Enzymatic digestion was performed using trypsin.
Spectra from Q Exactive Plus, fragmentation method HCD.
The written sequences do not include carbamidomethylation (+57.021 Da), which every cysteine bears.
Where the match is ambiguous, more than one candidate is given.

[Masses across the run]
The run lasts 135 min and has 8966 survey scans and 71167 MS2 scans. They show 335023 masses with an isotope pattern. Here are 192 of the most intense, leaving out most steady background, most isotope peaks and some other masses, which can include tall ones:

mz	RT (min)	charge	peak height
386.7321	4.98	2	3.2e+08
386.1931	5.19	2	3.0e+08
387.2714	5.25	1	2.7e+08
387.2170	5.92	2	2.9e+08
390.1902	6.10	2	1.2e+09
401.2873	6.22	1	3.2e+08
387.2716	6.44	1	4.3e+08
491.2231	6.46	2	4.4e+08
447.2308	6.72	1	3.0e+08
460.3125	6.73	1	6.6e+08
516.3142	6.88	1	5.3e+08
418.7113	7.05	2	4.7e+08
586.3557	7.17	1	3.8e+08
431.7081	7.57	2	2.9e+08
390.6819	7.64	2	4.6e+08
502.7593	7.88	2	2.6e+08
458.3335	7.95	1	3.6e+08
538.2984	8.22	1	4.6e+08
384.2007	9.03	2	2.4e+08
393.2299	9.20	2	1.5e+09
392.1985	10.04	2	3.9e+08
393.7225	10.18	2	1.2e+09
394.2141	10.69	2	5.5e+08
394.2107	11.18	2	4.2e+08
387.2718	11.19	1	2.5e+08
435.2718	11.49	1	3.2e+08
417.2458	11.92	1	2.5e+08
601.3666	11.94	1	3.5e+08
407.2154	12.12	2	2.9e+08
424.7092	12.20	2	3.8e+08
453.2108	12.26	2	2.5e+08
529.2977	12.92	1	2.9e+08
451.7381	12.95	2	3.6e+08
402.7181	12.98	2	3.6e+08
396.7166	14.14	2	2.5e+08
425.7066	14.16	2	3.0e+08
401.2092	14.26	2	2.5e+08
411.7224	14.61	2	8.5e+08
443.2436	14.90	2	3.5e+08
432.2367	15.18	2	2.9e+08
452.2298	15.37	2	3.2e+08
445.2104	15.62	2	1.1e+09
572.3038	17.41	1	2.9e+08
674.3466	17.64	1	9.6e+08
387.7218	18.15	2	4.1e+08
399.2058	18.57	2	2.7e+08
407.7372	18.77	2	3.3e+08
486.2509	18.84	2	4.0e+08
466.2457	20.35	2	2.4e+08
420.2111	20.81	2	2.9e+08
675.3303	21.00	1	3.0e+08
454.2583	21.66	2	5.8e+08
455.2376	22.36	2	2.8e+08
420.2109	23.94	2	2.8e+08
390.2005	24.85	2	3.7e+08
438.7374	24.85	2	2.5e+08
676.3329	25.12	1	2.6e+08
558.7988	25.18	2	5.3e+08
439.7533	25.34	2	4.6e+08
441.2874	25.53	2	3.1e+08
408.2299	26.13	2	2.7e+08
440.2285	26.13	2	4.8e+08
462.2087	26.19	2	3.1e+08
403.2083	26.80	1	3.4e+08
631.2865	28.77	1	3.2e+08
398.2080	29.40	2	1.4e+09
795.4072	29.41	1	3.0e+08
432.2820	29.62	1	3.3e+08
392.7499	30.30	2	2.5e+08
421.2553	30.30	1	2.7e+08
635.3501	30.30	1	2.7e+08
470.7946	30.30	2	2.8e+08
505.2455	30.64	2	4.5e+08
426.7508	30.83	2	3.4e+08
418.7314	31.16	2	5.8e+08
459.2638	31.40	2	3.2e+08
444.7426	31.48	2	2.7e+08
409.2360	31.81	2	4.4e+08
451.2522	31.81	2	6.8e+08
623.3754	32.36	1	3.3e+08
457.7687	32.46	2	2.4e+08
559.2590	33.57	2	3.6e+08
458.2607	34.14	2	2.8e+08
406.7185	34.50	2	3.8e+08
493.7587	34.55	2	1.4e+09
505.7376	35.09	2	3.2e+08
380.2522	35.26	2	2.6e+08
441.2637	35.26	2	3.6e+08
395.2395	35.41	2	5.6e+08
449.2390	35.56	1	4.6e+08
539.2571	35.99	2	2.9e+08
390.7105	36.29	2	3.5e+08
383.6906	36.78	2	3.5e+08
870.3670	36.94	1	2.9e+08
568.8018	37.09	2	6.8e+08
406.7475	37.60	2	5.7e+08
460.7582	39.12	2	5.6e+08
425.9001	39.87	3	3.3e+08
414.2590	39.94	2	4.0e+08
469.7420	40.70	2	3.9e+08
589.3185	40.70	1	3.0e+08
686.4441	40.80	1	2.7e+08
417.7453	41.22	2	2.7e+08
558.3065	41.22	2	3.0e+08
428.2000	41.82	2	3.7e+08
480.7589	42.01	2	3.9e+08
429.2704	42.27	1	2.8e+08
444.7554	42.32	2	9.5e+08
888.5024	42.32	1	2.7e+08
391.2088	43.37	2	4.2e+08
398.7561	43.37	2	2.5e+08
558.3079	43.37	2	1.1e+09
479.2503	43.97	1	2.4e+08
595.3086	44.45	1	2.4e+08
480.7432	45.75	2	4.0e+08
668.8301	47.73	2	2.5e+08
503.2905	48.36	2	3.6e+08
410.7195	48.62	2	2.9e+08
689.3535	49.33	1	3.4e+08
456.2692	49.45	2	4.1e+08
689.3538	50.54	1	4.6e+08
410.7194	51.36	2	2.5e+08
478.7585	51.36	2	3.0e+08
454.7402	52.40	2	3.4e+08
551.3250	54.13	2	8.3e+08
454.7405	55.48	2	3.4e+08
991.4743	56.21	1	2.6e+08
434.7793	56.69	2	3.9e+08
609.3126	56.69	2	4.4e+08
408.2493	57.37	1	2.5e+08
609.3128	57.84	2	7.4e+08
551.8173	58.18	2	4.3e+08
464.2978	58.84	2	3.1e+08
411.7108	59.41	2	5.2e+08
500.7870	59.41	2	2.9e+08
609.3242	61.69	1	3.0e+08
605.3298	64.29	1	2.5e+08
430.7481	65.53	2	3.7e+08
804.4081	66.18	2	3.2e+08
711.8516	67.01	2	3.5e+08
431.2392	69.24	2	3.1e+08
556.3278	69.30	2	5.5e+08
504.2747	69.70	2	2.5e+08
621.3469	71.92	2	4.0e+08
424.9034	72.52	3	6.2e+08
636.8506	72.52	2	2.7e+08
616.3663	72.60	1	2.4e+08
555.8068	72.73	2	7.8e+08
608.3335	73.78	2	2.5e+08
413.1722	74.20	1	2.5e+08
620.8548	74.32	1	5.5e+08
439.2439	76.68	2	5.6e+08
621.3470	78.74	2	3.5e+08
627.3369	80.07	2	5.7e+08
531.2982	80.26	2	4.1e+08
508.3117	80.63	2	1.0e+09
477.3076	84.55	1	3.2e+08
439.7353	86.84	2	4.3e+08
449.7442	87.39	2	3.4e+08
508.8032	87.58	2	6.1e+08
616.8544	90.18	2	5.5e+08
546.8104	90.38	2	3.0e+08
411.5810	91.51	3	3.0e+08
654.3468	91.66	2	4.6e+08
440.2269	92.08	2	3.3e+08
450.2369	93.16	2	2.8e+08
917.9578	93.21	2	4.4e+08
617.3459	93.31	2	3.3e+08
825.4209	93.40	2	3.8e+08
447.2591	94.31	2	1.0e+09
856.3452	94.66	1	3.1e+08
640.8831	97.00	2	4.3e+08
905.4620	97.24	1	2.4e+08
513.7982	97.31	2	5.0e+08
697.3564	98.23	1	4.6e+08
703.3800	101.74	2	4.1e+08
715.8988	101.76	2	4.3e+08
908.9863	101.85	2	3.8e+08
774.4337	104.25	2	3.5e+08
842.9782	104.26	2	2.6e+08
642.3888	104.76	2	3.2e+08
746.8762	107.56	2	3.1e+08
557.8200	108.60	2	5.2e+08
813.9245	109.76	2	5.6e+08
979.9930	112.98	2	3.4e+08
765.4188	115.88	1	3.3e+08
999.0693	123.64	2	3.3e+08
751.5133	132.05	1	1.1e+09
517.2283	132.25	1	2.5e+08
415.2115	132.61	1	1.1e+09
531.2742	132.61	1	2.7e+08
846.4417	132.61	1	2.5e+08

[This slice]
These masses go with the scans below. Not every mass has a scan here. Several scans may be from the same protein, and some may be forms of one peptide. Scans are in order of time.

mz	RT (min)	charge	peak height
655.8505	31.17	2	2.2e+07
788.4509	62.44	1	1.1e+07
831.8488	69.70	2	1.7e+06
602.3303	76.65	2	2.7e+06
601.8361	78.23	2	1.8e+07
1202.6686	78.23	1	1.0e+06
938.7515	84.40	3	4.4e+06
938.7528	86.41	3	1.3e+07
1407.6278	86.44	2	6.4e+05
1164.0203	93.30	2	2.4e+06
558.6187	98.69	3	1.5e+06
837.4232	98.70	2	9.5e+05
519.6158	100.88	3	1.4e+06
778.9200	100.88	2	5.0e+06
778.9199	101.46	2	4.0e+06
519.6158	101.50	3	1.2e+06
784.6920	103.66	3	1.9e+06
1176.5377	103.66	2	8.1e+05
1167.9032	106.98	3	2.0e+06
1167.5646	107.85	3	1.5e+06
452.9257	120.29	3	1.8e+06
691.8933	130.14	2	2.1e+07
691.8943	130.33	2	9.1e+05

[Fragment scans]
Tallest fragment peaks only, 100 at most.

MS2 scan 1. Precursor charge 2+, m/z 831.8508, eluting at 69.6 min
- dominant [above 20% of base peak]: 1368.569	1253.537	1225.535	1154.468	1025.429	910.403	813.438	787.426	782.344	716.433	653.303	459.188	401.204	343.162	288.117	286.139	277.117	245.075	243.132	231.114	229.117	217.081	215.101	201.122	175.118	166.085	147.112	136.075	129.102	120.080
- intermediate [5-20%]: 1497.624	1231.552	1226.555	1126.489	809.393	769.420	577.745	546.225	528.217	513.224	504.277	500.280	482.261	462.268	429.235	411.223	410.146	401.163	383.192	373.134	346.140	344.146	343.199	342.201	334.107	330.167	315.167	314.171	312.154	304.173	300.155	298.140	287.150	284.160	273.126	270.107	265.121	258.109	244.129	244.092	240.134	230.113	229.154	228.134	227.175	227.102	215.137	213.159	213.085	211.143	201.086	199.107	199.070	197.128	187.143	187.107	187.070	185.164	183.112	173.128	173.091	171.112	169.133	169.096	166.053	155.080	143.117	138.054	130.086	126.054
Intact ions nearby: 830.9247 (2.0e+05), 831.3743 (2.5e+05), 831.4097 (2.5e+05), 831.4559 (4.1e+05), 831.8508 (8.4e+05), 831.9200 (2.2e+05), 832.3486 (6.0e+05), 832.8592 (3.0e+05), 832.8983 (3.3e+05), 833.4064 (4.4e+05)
Fragment annotation: imm(F) = 120.08 | imm(Y) = 136.08 | y1 = 166.09 | y2-H2O = 277.12 | b2-NH3 = 287.15 | b2 = 304.17 | int. DEV = 344.15 | int. EQD = 373.13 | b8^2+ = 513.22 | b9^2+ = 577.75 | b5 = 653.30 | b6 = 782.34 | b7 = 910.40 | b8 = 1025.43 | b9 = 1154.47 | b10 = 1253.54 | b11 = 1368.57 | b12 = 1497.62
Top hit: FREGYEQDEVDEF - firm

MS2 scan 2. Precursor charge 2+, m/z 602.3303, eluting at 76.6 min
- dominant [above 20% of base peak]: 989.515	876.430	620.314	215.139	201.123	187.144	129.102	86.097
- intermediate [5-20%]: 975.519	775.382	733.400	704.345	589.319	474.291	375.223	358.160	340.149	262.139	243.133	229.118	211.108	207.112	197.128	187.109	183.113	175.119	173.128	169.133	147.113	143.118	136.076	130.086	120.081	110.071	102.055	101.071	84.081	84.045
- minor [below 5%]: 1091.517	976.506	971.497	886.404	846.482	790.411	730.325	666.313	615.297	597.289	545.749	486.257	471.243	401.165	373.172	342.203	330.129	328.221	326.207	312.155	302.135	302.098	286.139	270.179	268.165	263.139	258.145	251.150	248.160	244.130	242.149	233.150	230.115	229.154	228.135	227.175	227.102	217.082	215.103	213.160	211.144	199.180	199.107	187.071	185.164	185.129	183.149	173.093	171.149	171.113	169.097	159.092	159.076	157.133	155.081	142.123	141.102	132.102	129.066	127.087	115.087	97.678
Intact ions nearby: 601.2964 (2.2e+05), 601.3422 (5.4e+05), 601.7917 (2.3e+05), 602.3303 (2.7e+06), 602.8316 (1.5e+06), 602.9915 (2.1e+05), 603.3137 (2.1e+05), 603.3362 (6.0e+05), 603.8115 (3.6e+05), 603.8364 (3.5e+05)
Fragment annotation: imm(K-NH3) = 84.08 | imm(L/I) = 86.10 | y1-H2O = 129.10 | y1-NH3 = 130.09 | y1 = 147.11 | int. TA-H2O = 155.08 | int. AD-CO = 159.08 | int. TA = 173.09 | int. VL-CO = 185.16 | int. AD = 187.07 | int. DV-CO = 187.11 | a2 = 187.14 | b2-H2O = 197.13 | int. LL-CO = 199.18 | int. LN[+0.9840]-CO = 201.12 | int. VL = 213.16 | int. DV = 215.10 | b2 = 215.14 | int. LL = 227.18 | int. LN[+0.9840] = 229.12 | y2-H2O = 244.13 | y2 = 262.14 | int. ADD = 302.10 | b3 = 328.22 | int. DDV = 330.13 | y3 = 375.22 | int. ADDV = 401.17 | y4 = 474.29 | y9-H2O^2+ = 486.26 | y5 = 589.32 | y6 = 704.35 | y7 = 775.38 | y8 = 876.43 | y9-H2O = 971.50 | y9 = 989.52
Top hit: TLLTADDVLN[+0.9840]K - firm

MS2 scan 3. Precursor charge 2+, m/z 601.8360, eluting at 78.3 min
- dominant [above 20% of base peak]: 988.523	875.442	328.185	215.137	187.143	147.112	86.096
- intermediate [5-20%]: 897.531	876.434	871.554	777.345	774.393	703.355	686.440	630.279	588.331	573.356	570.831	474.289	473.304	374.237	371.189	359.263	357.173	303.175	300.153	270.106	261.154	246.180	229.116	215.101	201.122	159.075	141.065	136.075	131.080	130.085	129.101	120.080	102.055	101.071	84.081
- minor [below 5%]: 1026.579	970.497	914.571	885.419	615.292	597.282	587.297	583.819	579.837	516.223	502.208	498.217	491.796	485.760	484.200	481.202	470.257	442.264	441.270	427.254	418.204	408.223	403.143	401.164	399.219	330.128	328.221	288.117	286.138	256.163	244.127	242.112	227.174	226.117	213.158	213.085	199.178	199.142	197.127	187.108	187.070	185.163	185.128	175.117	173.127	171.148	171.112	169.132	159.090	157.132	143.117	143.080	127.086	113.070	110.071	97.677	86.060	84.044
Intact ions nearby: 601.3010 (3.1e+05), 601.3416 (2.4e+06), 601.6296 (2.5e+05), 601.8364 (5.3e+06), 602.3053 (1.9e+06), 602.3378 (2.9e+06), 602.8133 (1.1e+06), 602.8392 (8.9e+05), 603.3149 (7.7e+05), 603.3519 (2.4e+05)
Against scan 2, this peptide measures about 0.99 Da lighter. Recurring here: that scan's b2, b3 and y1. Shifted by that mass: scan 2's y2 to 261.15, y3 to 374.24, y4 to 473.30, y5 to 588.33, y6 to 703.36.
Fragment annotation: imm(K-NH3) = 84.08 | imm(L/I) = 86.10 | y1-H2O = 129.10 | y1-NH3 = 130.09 | y1 = 147.11 | int. AD-CO = 159.08 | int. VL-CO = 185.16 | int. AD = 187.07 | int. DV-CO = 187.11 | a2 = 187.14 | b2-H2O = 197.13 | int. LL-CO = 199.18 | int. VL = 213.16 | int. DV = 215.10 | b2 = 215.14 | int. LL = 227.17 | y2-NH3 = 244.13 | y2 = 261.15 | int. TAD-H2O = 270.11 | int. TAD = 288.12 | int. DVL = 328.19 | b3 = 328.22 | int. DDV = 330.13 | y3 = 374.24 | int. ADDV = 401.16 | int. TADD = 403.14 | y4 = 473.30 | y9-H2O^2+ = 485.76 | y5 = 588.33 | y6 = 703.36 | y7 = 774.39 | y8 = 875.44 | y9 = 988.52
Top hit: TLLTADDVLNK - firm

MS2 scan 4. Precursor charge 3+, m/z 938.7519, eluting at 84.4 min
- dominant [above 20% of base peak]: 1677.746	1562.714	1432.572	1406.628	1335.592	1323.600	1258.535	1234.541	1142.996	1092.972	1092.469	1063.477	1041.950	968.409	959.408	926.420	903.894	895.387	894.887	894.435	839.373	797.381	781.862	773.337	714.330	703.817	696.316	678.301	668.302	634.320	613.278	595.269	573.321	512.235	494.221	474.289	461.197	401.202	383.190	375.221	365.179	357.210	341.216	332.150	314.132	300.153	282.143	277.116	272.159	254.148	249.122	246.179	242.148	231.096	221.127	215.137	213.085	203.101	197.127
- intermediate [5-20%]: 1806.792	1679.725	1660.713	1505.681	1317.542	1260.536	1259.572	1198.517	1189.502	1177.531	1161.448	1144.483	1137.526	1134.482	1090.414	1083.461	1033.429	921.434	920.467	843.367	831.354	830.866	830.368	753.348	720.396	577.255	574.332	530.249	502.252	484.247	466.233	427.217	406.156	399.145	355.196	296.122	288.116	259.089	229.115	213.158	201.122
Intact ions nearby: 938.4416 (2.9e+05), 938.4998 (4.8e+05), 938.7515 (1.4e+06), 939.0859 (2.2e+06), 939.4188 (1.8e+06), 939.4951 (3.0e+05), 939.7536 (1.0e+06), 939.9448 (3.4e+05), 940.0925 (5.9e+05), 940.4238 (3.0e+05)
Fragment annotation: int. LT-H2O = 197.13 | int. VE-CO = 201.12 | int. TT = 203.10 | int. TE-H2O = 213.09 | int. LT = 215.14 | int. TF-CO = 221.13 | int. VE = 229.12 | int. TE = 231.10 | y2 = 246.18 | int. TF = 249.12 | int. EE = 259.09 | a3 = 272.16 | int. FE = 277.12 | b3-H2O = 282.14 | b3 = 300.15 | y3-H2O = 357.21 | y3 = 375.22 | b4-H2O = 383.19 | b4 = 401.20 | int. FEE = 406.16 | y4 = 474.29 | b5-H2O = 512.24 | b5 = 530.25 | b6-H2O = 613.28 | y5 = 634.32 | y11^2+ = 668.30 | y12^2+ = 703.82 | b7-H2O = 714.33 | y13^2+ = 753.35 | y14^2+ = 781.86 | y6 = 797.38 | y15-H2O^2+ = 830.37 | y15-NH3^2+ = 830.87 | y15^2+ = 839.37 | y16-H2O^2+ = 894.89 | y16-NH3^2+ = 895.39 | y16^2+ = 903.89 | y7 = 926.42 | y17-H2O^2+ = 959.41 | y17^2+ = 968.41 | y18-NH3^2+ = 1033.43 | y18^2+ = 1041.95 | y8 = 1063.48 | y19-H2O^2+ = 1083.46 | y19^2+ = 1092.47 | y19^2+ M+1 = 1092.97 | y20-NH3^2+ = 1134.48 | y20^2+ = 1143.00 | y9 = 1177.53 | y21-H2O^2+ = 1198.52 | y10 = 1234.54 | y11 = 1335.59 | y12 = 1406.63 | y13 = 1505.68 | y14 = 1562.71 | y15-NH3 = 1660.71 | y15 = 1677.75 | y16 = 1806.79
Top hit: EGLTETTFEEDGVATGNHEYCVEVK - firm

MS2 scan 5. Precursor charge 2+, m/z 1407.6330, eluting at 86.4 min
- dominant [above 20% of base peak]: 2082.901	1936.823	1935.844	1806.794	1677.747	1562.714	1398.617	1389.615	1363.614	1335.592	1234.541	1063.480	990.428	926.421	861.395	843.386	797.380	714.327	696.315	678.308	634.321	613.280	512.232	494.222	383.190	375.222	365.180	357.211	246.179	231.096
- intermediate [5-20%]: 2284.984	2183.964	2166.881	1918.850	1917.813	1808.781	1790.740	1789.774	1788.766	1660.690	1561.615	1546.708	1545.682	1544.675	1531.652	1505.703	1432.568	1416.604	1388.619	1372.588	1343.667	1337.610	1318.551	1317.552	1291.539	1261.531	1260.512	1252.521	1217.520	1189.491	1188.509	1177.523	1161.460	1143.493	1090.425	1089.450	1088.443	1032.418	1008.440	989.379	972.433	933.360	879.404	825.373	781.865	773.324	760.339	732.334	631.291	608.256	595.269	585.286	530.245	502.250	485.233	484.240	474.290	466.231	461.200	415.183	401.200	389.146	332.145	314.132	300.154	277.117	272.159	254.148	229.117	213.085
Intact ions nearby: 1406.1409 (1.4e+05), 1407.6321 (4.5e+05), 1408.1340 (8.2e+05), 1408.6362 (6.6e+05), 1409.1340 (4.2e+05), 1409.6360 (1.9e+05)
The same neutral mass as scan 4, at another charge, but 2 min later. Recurring here: scan 4's y9, y10, y11, y13, y14, y14^2+, y15 and y16.
Fragment annotation: int. TE-H2O = 213.09 | int. VE = 229.12 | int. TE = 231.10 | y2 = 246.18 | a3 = 272.16 | int. FE = 277.12 | b3 = 300.15 | int. TET-H2O = 314.13 | int. TET = 332.15 | y3-H2O = 357.21 | y3 = 375.22 | b4-H2O = 383.19 | int. CVE = 389.15 | b4 = 401.20 | y4 = 474.29 | a5 = 502.25 | b5-H2O = 512.23 | b5 = 530.25 | b6-H2O = 613.28 | b6 = 631.29 | y5 = 634.32 | b7-H2O = 714.33 | b7 = 732.33 | y14^2+ = 781.87 | y6 = 797.38 | b8-H2O = 861.40 | b8 = 879.40 | y7 = 926.42 | b9-H2O = 990.43 | b9 = 1008.44 | y8 = 1063.48 | y9 = 1177.52 | y10-NH3 = 1217.52 | y10 = 1234.54 | b11 = 1252.52 | b12-H2O = 1291.54 | y11-NH3 = 1318.55 | y11 = 1335.59 | y12-H2O = 1388.62 | y12-NH3 = 1389.62 | precursor-H2O^2+ = 1398.62 | y13 = 1505.70 | y14-NH3 = 1545.68 | y14 = 1562.71 | y15 = 1677.75 | y16-H2O = 1788.77 | y16-NH3 = 1789.77 | y16 = 1806.79 | y17-H2O = 1917.81 | y17 = 1935.84 | y18 = 2082.90 | y19 = 2183.96 | y20 = 2284.98
Top hit: EGLTETTFEEDGVATGNHEYCVEVK - good

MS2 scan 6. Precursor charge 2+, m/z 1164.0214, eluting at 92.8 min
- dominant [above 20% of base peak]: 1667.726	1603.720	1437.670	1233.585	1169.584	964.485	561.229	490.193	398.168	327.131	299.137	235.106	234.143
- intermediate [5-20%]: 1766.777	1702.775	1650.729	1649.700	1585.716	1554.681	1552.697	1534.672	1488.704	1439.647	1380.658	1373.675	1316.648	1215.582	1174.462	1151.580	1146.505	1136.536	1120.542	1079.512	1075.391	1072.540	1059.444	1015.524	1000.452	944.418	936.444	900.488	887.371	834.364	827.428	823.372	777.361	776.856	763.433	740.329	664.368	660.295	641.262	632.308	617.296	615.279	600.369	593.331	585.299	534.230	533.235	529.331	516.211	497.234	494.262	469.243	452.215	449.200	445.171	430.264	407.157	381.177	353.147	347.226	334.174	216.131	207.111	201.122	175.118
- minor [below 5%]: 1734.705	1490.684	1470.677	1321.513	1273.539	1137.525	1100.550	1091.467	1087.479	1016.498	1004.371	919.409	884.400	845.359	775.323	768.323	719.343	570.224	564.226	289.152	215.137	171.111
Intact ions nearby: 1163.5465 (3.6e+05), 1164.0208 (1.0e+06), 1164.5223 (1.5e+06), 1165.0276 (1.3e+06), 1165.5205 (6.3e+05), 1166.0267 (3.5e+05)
Fragment annotation: int. AV = 171.11 | int. IS = 201.12 | int. YA-CO = 207.11 | y2-H2O = 216.13 | y2 = 234.14 | int. YA = 235.11 | a2 = 299.14 | b2 = 327.13 | int. YAV = 334.17 | y3 = 347.23 | int. YYA = 398.17 | y4-CH4SO = 430.26 | int. YAVN[+0.9840] = 449.20 | b3 = 490.19 | y4 = 494.26 | int. YYAV = 497.23 | y5-CH4SO = 529.33 | a4 = 533.24 | b4 = 561.23 | int. PGDHY = 570.22 | y11-CH4SO^2+ = 585.30 | y5 = 593.33 | y6-CH4SO = 600.37 | y11^2+ = 617.30 | a5 = 632.31 | int. PGDHYA = 641.26 | b5 = 660.30 | y6 = 664.37 | y13^2+ = 719.34 | y7-CH4SO = 763.43 | b6 = 775.32 | y14^2+ = 776.86 | y14^2+ M+1 = 777.36 | y7 = 827.43 | y15^2+ = 834.36 | y8-CH4SO = 900.49 | y17^2+ = 919.41 | y8 = 964.49 | y10-CH4SO = 1072.54 | y9 = 1079.51 | y10 = 1136.54 | y11-CH4SO = 1169.58 | b10-NH3 = 1174.46 | y11-H2O = 1215.58 | y11 = 1233.59 | y12-CH4SO = 1316.65 | y13-CH4SO = 1373.68 | y12 = 1380.66 | y13 = 1437.67 | y14-CH4SO = 1488.70 | y14-H2O = 1534.67 | y14 = 1552.70 | y15-CH4SO = 1603.72 | y15-H2O = 1649.70 | y15 = 1667.73 | b15 = 1734.71 | y16 = 1766.78
Top hit: YYYAVN[+0.9840]DGFPGDHYAVM[+15.9949]ISK - firm

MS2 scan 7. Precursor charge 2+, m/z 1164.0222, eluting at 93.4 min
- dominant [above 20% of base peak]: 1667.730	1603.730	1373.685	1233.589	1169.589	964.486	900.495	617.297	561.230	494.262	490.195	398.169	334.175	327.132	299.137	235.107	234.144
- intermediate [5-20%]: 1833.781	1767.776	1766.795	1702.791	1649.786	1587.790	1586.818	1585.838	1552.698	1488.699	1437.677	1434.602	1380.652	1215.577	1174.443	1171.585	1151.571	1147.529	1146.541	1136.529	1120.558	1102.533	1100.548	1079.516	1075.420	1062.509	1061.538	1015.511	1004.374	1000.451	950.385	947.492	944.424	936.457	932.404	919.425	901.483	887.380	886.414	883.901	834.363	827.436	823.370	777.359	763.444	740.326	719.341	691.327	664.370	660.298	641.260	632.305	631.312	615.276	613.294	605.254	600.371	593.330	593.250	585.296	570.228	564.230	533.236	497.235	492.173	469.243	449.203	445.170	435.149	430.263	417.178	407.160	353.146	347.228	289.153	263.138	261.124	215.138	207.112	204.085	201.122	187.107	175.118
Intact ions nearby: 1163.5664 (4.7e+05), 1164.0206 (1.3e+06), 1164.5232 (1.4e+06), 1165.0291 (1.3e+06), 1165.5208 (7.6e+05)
Same precursor as scan 6. Shared peaks include scan 6's y12, y13, y13^2+, y14, y15, y15^2+, y16 and y17^2+.
Fragment annotation: int. IS = 201.12 | int. YA-CO = 207.11 | y2 = 234.14 | int. YA = 235.11 | int. M[+15.9949]I = 261.12 | a2 = 299.14 | b2 = 327.13 | int. YAV = 334.18 | y3 = 347.23 | int. YYA = 398.17 | int. DGFP = 417.18 | y4-CH4SO = 430.26 | int. N[+0.9840]DGF = 435.15 | int. YAVN[+0.9840] = 449.20 | b3 = 490.20 | y4 = 494.26 | int. YYAV = 497.24 | a4 = 533.24 | b4 = 561.23 | int. PGDHY = 570.23 | y11-CH4SO^2+ = 585.30 | y5 = 593.33 | y6-CH4SO = 600.37 | y11^2+ = 617.30 | a5 = 632.31 | int. PGDHYA = 641.26 | b5 = 660.30 | y6 = 664.37 | y13^2+ = 719.34 | y7 = 827.44 | y15^2+ = 834.36 | y16^2+ = 883.90 | y8-CH4SO = 900.50 | y17^2+ = 919.43 | y8 = 964.49 | y9-CH4SO = 1015.51 | y9 = 1079.52 | y10 = 1136.53 | y11-CH4SO = 1169.59 | y11-H2O = 1215.58 | y11 = 1233.59 | y13-CH4SO = 1373.69 | y12 = 1380.65 | y13 = 1437.68 | y14-CH4SO = 1488.70 | y14 = 1552.70 | y15-CH4SO = 1603.73 | y15 = 1667.73 | y16-CH4SO = 1702.79 | y16 = 1766.80 | b16 = 1833.78
Top hit: YYYAVN[+0.9840]DGFPGDHYAVM[+15.9949]ISK - firm

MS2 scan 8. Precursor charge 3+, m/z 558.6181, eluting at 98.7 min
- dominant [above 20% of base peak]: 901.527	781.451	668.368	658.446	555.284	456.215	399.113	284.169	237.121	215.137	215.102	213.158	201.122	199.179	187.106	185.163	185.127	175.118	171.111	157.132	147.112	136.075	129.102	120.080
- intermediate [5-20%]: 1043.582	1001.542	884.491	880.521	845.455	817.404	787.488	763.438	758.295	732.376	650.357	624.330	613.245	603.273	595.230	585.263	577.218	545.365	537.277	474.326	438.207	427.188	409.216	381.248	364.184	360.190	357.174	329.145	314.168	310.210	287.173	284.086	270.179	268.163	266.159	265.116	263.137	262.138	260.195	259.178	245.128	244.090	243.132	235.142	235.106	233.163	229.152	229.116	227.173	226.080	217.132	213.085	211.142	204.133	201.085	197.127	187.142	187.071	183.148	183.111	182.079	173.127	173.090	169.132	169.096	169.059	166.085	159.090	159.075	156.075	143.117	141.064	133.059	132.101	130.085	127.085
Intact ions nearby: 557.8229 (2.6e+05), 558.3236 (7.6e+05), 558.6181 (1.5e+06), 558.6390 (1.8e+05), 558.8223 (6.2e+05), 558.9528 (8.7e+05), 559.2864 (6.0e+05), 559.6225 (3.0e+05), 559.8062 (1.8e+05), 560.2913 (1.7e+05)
Fragment annotation: y1-H2O = 129.10 | y1-NH3 = 130.09 | imm(Y) = 136.08 | y1 = 147.11 | a2 = 159.08 | b2-H2O = 169.06 | b2 = 187.07 | y2-H2O = 266.16 | int. LVG = 270.18 | b3-H2O = 284.09 | y2 = 284.17 | int. TYV = 364.18 | b4-H2O = 399.11 | y4-H2O = 438.21 | y4 = 456.22 | y5-H2O = 537.28 | y5 = 555.28 | b6-H2O = 613.25 | y6-H2O = 650.36 | y6 = 668.37 | y7-H2O = 763.44 | y7 = 781.45 | y8 = 880.52 | y9 = 1043.58
Top hit: EGN[+0.9840]DLTYVLLVGDHK - good

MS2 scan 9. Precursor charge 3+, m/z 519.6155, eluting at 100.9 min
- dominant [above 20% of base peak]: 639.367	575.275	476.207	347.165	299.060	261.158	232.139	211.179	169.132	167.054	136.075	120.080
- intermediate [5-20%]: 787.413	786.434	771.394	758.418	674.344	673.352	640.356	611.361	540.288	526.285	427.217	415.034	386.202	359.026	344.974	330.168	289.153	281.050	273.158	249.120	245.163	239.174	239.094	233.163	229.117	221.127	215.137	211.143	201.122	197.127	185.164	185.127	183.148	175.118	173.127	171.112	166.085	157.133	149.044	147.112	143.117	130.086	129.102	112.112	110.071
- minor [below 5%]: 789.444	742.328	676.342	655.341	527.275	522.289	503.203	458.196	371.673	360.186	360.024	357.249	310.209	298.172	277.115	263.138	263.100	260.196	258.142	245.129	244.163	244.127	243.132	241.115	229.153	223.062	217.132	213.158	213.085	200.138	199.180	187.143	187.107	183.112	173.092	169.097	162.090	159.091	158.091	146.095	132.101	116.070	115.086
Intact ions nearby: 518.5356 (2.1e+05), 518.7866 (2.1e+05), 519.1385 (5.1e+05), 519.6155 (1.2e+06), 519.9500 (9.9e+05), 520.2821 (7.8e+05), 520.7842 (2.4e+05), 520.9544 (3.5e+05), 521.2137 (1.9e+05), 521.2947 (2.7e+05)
Fragment annotation: imm(F) = 120.08 | y1-NH3 = 158.09 | y1 = 175.12 | a2 = 183.15 | b2 = 211.14 | y2 = 232.14 | int. PVT = 298.17 | b3 = 310.21 | y3 = 347.17 | y7^2+ = 386.20 | int. PVTE = 427.22 | y4-H2O = 458.20 | y4 = 476.21 | b5-H2O = 522.29 | int. PVTEV = 526.29 | y5 = 575.28 | b6 = 639.37 | int. PVTEVF = 673.35 | y6 = 674.34 | y7 = 771.39 | b7 = 786.43
Top hit: IPVTEVFPVVEDGR - firm

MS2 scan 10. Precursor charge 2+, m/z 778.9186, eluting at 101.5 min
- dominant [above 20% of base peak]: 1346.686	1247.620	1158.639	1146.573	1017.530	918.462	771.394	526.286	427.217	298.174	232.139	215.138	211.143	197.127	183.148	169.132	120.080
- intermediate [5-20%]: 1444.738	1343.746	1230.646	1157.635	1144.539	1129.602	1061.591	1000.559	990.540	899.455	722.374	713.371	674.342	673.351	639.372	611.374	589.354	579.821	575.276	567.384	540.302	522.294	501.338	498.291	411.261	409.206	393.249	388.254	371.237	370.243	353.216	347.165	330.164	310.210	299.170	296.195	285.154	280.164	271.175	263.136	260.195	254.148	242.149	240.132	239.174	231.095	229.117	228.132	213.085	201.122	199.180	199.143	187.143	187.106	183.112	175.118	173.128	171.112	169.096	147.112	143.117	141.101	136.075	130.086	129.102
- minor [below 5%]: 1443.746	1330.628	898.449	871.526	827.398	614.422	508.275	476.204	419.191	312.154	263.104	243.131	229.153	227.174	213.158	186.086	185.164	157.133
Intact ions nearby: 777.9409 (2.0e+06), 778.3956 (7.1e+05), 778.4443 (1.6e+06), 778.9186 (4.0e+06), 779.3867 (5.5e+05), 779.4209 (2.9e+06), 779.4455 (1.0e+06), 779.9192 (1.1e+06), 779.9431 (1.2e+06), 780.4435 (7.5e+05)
Same neutral mass as scan 9, in a different charge state. The peaks in common include that scan's b6, y1, y2, y3, y4, y5, y6 and y7.
Fragment annotation: imm(F) = 120.08 | int. PV-CO = 169.13 | int. VT-CO = 173.13 | y1 = 175.12 | int. VT-H2O = 183.11 | a2 = 183.15 | int. PV = 197.13 | int. VV = 199.14 | int. VT = 201.12 | b2 = 211.14 | int. TE-H2O = 213.09 | int. EV = 229.12 | int. TE = 231.10 | y2 = 232.14 | int. PVT-H2O = 280.16 | int. PVV = 296.20 | int. PVT = 298.17 | b3 = 310.21 | int. VTE-H2O = 312.15 | int. VTE = 330.16 | y3 = 347.17 | b4-H2O = 393.25 | b4 = 411.26 | int. PVTE = 427.22 | y4 = 476.20 | b5-H2O = 522.29 | int. PVTEV = 526.29 | b5 = 540.30 | y5 = 575.28 | a6 = 611.37 | b6 = 639.37 | int. PVTEVF = 673.35 | y6 = 674.34 | y13-H2O^2+ = 713.37 | y13^2+ = 722.37 | y7 = 771.39 | y8 = 918.46 | y9 = 1017.53 | y10 = 1146.57 | y11 = 1247.62 | y12 = 1346.69 | y13 = 1443.75 | y13 M+1 = 1444.74
Top hit: IPVTEVFPVVEDGR - firm

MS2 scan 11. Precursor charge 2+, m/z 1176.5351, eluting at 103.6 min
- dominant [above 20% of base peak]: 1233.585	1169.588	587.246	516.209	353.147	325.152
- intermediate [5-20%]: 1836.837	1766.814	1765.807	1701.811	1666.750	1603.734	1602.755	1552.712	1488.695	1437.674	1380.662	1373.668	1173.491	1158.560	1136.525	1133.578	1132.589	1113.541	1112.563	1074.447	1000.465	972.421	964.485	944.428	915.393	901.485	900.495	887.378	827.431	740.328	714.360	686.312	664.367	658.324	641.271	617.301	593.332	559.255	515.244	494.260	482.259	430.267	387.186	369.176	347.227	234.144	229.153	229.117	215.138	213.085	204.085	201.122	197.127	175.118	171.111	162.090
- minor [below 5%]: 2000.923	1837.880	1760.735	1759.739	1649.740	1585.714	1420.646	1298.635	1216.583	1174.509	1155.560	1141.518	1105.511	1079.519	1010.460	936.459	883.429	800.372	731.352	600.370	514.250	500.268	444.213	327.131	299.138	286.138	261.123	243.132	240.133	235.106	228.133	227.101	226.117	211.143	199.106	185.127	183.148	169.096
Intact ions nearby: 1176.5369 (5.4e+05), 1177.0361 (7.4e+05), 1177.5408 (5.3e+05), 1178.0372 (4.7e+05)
Against scan 7, this peptide measures about 25.03 Da heavier. Shared peaks include scan 7's y8, y9, y10, y11, y11^2+, y12, y13 and y14.
Fragment annotation: a1 = 162.09 | int. AV = 171.11 | int. IS = 201.12 | y2 = 234.14 | int. YA = 235.11 | int. M[+15.9949]I = 261.12 | int. YY-CO = 299.14 | a2 = 325.15 | int. YY = 327.13 | y3 = 347.23 | b2 = 353.15 | y4-CH4SO = 430.27 | y4 = 494.26 | b3 = 516.21 | a4 = 559.26 | b4 = 587.25 | y5 = 593.33 | y6-CH4SO = 600.37 | y11^2+ = 617.30 | a5 = 658.32 | y6 = 664.37 | b5 = 686.31 | b6 = 800.37 | y7 = 827.43 | y16^2+ = 883.43 | y8-CH4SO = 900.50 | b7 = 915.39 | y8 = 964.49 | b8 = 972.42 | y18^2+ = 1000.47 | y9 = 1079.52 | y10 = 1136.53 | y11-CH4SO = 1169.59 | y11-NH3 = 1216.58 | y11 = 1233.59 | y12 = 1380.66 | y13-NH3 = 1420.65 | y13 = 1437.67 | y14 = 1552.71 | y15-CH4SO = 1602.76 | y15-NH3 = 1649.74 | y15 = 1666.75 | y16-CH4SO = 1701.81 | b15 = 1759.74 | b15 M+1 = 1760.74 | y16 = 1765.81 | y16 M+1 = 1766.81 | y17 = 1836.84
Top hit: [+26.0157]-YYYAVNDGFPGDHYAVM[+15.9949]ISK - good

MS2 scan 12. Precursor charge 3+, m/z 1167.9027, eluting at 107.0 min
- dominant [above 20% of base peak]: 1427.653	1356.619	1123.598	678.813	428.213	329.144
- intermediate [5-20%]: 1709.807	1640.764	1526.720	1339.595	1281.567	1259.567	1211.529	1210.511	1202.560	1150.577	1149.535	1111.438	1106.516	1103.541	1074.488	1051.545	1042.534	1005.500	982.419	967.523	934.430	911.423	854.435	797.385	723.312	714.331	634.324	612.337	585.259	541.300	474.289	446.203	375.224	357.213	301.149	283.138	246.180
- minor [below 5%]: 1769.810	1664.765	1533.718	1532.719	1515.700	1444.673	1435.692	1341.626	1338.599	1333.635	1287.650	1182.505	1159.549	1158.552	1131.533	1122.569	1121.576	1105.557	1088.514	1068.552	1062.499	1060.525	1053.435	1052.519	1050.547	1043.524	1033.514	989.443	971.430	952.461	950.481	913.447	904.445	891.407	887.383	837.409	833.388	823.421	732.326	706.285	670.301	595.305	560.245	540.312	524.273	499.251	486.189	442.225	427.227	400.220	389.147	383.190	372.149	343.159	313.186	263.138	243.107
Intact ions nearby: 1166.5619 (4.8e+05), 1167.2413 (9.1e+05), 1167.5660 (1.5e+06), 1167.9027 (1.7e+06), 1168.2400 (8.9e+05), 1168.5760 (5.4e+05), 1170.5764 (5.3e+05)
Fragment annotation: int. QN = 243.11 | y2 = 246.18 | int. PGQ = 283.14 | a3 = 301.15 | int. NVV = 313.19 | b3 = 329.14 | int. ENV = 343.16 | y3-H2O = 357.21 | int. NQE = 372.15 | y3 = 375.22 | int. CVE = 389.15 | a4 = 400.22 | int. IAQN = 427.23 | b4 = 428.21 | int. PGQY = 446.20 | y4 = 474.29 | int. NQEN = 486.19 | b5-NH3 = 524.27 | b5 = 541.30 | int. PGQYN = 560.25 | b6-NH3 = 595.31 | b6 = 612.34 | y5 = 634.32 | y11-NH3^2+ = 670.30 | y11^2+ = 678.81 | y12^2+ = 714.33 | y6 = 797.39 | b8-NH3 = 837.41 | b8 = 854.44 | y7 = 911.42 | b9-NH3 = 950.48 | b9 = 967.52 | b10-H2O = 1050.55 | b10-NH3 = 1051.55 | b10 = 1068.55 | y8 = 1074.49 | b11-H2O = 1121.58 | b11-NH3 = 1122.57 | y9 = 1202.56 | y10 = 1259.57 | y11-H2O = 1338.60 | y11-NH3 = 1339.60 | y11 = 1356.62 | y12 = 1427.65 | y25^2+ = 1444.67 | y13 = 1526.72 | y14 = 1640.76 | y15 = 1769.81
Top hit: DNVVIAQNLTATTFNQENVAPGQYNYCVEVK picked at isotope +2 - firm

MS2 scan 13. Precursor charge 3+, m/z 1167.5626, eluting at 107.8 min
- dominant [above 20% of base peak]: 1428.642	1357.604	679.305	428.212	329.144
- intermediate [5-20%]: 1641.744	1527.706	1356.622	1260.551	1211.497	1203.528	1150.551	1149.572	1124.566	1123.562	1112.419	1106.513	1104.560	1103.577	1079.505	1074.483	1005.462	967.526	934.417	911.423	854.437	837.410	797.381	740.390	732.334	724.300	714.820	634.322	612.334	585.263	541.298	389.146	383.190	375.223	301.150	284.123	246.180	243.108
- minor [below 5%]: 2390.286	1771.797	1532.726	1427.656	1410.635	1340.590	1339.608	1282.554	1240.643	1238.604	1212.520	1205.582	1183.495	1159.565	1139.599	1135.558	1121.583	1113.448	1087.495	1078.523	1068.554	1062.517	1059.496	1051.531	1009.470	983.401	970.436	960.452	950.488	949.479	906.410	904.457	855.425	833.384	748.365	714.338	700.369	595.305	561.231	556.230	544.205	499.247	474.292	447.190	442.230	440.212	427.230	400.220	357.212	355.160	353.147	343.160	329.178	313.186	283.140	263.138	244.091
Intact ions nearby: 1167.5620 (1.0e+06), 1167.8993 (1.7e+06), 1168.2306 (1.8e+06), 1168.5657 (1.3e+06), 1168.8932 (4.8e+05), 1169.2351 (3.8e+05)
Fragment annotation: int. QN = 243.11 | int. EN = 244.09 | y2 = 246.18 | int. PGQ[+0.9840] = 284.12 | a3 = 301.15 | int. NVV = 313.19 | b3 = 329.14 | int. NLT = 329.18 | int. ENV = 343.16 | int. APGQ[+0.9840] = 355.16 | y3-H2O = 357.21 | y3 = 375.22 | int. CVE = 389.15 | a4 = 400.22 | int. IAQN = 427.23 | b4 = 428.21 | y4 = 474.29 | b5 = 541.30 | int. PGQ[+0.9840]YN = 561.23 | b6-NH3 = 595.31 | b6 = 612.33 | y5 = 634.32 | y11^2+ = 679.31 | y12^2+ = 714.82 | b7 = 740.39 | y6 = 797.38 | b8-NH3 = 837.41 | b8 = 854.44 | y7 = 911.42 | b9-NH3 = 950.49 | b9 = 967.53 | b10-NH3 = 1051.53 | b10 = 1068.55 | y8 = 1074.48 | b11-H2O = 1121.58 | b11 = 1139.60 | y9 = 1203.53 | b12 = 1240.64 | y10 = 1260.55 | y11-H2O = 1339.61 | y11-NH3 = 1340.59 | y11 = 1357.60 | y12-H2O = 1410.64 | y12 = 1428.64 | y13 = 1527.71 | y14 = 1641.74
Top hit: DNVVIAQNLTATTFNQENVAPGQ[+0.9840]YNYCVEVK - firm

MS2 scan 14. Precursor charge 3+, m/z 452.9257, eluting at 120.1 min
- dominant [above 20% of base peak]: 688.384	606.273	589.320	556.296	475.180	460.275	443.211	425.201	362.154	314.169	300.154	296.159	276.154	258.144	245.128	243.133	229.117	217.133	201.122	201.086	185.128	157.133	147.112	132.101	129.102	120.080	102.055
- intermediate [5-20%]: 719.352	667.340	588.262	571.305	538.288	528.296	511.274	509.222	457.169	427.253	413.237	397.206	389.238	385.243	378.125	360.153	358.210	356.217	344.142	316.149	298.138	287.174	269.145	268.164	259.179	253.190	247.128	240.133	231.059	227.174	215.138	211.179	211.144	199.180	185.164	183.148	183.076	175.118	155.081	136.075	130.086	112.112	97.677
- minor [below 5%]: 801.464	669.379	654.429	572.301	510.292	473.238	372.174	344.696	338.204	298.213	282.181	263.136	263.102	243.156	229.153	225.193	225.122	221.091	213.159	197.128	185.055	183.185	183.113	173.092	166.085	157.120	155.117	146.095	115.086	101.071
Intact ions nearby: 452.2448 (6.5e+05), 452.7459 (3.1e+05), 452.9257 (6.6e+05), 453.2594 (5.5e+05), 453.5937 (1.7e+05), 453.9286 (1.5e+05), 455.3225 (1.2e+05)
Fragment annotation: a1 = 102.06 | y1-H2O = 129.10 | y1-NH3 = 130.09 | y1 = 147.11 | a2 = 173.09 | b2-H2O = 183.08 | b2 = 201.09 | y2-H2O = 258.14 | y2 = 276.15 | b3-H2O = 296.16 | int. VEA = 300.15 | b3 = 314.17 | int. LEL-H2O = 338.20 | y6^2+ = 344.70 | int. LEL = 356.22 | y3 = 389.24 | int. IVEA = 413.24 | b4-H2O = 425.20 | int. ALEL = 427.25 | b4 = 443.21 | y4 = 460.28 | b5-H2O = 538.29 | b5 = 556.30 | y5-H2O = 571.31 | y5 = 589.32 | b6 = 669.38 | y6 = 688.38 | y7 = 801.46
Top hit: EALELIVEAIEK - firm

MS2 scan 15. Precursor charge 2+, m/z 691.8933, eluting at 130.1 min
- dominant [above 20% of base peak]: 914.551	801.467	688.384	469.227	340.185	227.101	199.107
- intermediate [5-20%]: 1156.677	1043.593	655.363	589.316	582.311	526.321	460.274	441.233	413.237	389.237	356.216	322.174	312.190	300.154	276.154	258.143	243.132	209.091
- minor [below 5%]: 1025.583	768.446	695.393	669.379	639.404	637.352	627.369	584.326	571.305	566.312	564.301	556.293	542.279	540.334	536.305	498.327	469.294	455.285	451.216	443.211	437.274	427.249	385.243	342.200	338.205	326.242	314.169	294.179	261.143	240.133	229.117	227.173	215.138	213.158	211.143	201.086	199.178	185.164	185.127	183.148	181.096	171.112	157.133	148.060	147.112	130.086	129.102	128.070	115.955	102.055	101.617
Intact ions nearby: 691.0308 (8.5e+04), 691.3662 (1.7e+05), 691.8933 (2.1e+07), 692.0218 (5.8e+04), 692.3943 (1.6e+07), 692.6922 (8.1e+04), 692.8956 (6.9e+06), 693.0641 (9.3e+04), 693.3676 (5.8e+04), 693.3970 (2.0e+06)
Relative to scan 14, the neutral mass is about 26.02 Da heavier. Recurring here: scan 14's y1, y2, y3, y4, y5, y6 and y7. Shifted by that mass: scan 14's b2 to 227.10, b3 to 340.19, b4 to 469.23, b5 to 582.31, b6 to 695.39.
Fragment annotation: imm(E) = 102.06 | a1 = 128.07 | y1-H2O = 129.10 | y1-NH3 = 130.09 | y1 = 147.11 | int. AL-CO = 157.13 | int. AL = 185.13 | int. IV-CO = 185.16 | a2 = 199.11 | int. LI-CO = 199.18 | int. EA = 201.09 | b2-H2O = 209.09 | int. IV = 213.16 | int. LE-CO = 215.14 | b2 = 227.10 | int. LI = 227.17 | int. VE = 229.12 | int. LE = 243.13 | y2-H2O = 258.14 | y2 = 276.15 | int. VEA = 300.15 | a3 = 312.19 | int. ALE = 314.17 | b3-H2O = 322.17 | int. LIV = 326.24 | int. LEL-H2O = 338.21 | b3 = 340.19 | int. IVE = 342.20 | int. LEL = 356.22 | y3 = 389.24 | int. IVEA = 413.24 | a4 = 441.23 | int. EAIE = 443.21 | b4-H2O = 451.22 | int. ELIV = 455.29 | y4 = 460.27 | b4 = 469.23 | b5-H2O = 564.30 | y5-H2O = 571.31 | b5 = 582.31 | y5 = 589.32 | y6 = 688.38 | b6 = 695.39 | y7 = 801.47 | y8 = 914.55 | y9-H2O = 1025.58 | y9 = 1043.59 | y10 = 1156.68
Top hit: [+26.0157]-EALELIVEAIEK - fair

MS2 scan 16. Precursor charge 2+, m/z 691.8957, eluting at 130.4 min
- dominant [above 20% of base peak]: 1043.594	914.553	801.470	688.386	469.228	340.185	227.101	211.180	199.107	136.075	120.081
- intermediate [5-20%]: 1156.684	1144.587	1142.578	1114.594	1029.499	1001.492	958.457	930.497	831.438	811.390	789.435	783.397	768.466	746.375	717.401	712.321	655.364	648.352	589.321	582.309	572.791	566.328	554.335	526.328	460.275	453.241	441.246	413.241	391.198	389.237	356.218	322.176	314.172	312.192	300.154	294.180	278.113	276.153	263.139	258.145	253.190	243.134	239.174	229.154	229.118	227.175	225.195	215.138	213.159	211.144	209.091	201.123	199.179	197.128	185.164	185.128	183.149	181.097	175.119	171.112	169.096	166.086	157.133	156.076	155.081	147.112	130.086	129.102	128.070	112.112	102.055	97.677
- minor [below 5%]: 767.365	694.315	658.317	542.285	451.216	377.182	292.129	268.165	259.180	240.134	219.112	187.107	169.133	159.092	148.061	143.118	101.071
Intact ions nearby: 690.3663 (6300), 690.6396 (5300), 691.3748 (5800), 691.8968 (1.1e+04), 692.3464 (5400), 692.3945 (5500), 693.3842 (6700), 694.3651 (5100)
Relative to scan 14, this peptide measures about 26.02 Da heavier. Recurring here: scan 14's y1, y2, y3, y4, y5, y6 and y7. Shifted by that mass: that scan's b2 to 227.10, b3 to 340.19, b4 to 469.23, b5 to 582.31.
Fragment annotation: imm(E) = 102.06 | a1 = 128.07 | y1-H2O = 129.10 | y1-NH3 = 130.09 | y1 = 147.11 | a2 = 199.11 | b2-H2O = 209.09 | b2 = 227.10 | y2-H2O = 258.15 | y2 = 276.15 | int. VEA = 300.15 | a3 = 312.19 | int. ALE = 314.17 | b3-H2O = 322.18 | b3 = 340.19 | int. LEL = 356.22 | y3 = 389.24 | int. IVEA = 413.24 | b4-H2O = 451.22 | y4 = 460.28 | b4 = 469.23 | b5 = 582.31 | y5 = 589.32 | y6 = 688.39 | y7 = 801.47 | y8 = 914.55 | y9 = 1043.59 | y10 = 1156.68
Top hit: [+26.0157]-EALELIVEAIEK - good

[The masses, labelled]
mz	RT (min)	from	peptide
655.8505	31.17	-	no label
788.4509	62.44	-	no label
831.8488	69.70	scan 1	FREGYEQDEVDEF
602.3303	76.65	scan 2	TLLTADDVLN[+0.9840]K
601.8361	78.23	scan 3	TLLTADDVLNK
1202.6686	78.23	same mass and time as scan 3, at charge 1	TLLTADDVLNK
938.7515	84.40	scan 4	EGLTETTFEEDGVATGNHEYCVEVK
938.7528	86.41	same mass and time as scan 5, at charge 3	EGLTETTFEEDGVATGNHEYCVEVK
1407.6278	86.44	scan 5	EGLTETTFEEDGVATGNHEYCVEVK
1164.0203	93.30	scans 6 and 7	YYYAVN[+0.9840]DGFPGDHYAVM[+15.9949]ISK
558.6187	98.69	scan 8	EGN[+0.9840]DLTYVLLVGDHK
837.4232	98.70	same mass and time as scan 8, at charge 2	EGN[+0.9840]DLTYVLLVGDHK
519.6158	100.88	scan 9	IPVTEVFPVVEDGR
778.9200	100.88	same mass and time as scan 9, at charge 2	IPVTEVFPVVEDGR
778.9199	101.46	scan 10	IPVTEVFPVVEDGR
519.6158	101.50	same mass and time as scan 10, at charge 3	IPVTEVFPVVEDGR
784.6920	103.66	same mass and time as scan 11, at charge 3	[+26.0157]-YYYAVNDGFPGDHYAVM[+15.9949]ISK
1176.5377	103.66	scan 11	[+26.0157]-YYYAVNDGFPGDHYAVM[+15.9949]ISK
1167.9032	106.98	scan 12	DNVVIAQNLTATTFNQENVAPGQYNYCVEVK picked at isotope +2
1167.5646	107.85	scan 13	DNVVIAQNLTATTFNQENVAPGQ[+0.9840]YNYCVEVK
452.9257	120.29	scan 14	EALELIVEAIEK
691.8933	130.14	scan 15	[+26.0157]-EALELIVEAIEK (uncertain)
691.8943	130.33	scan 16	[+26.0157]-EALELIVEAIEK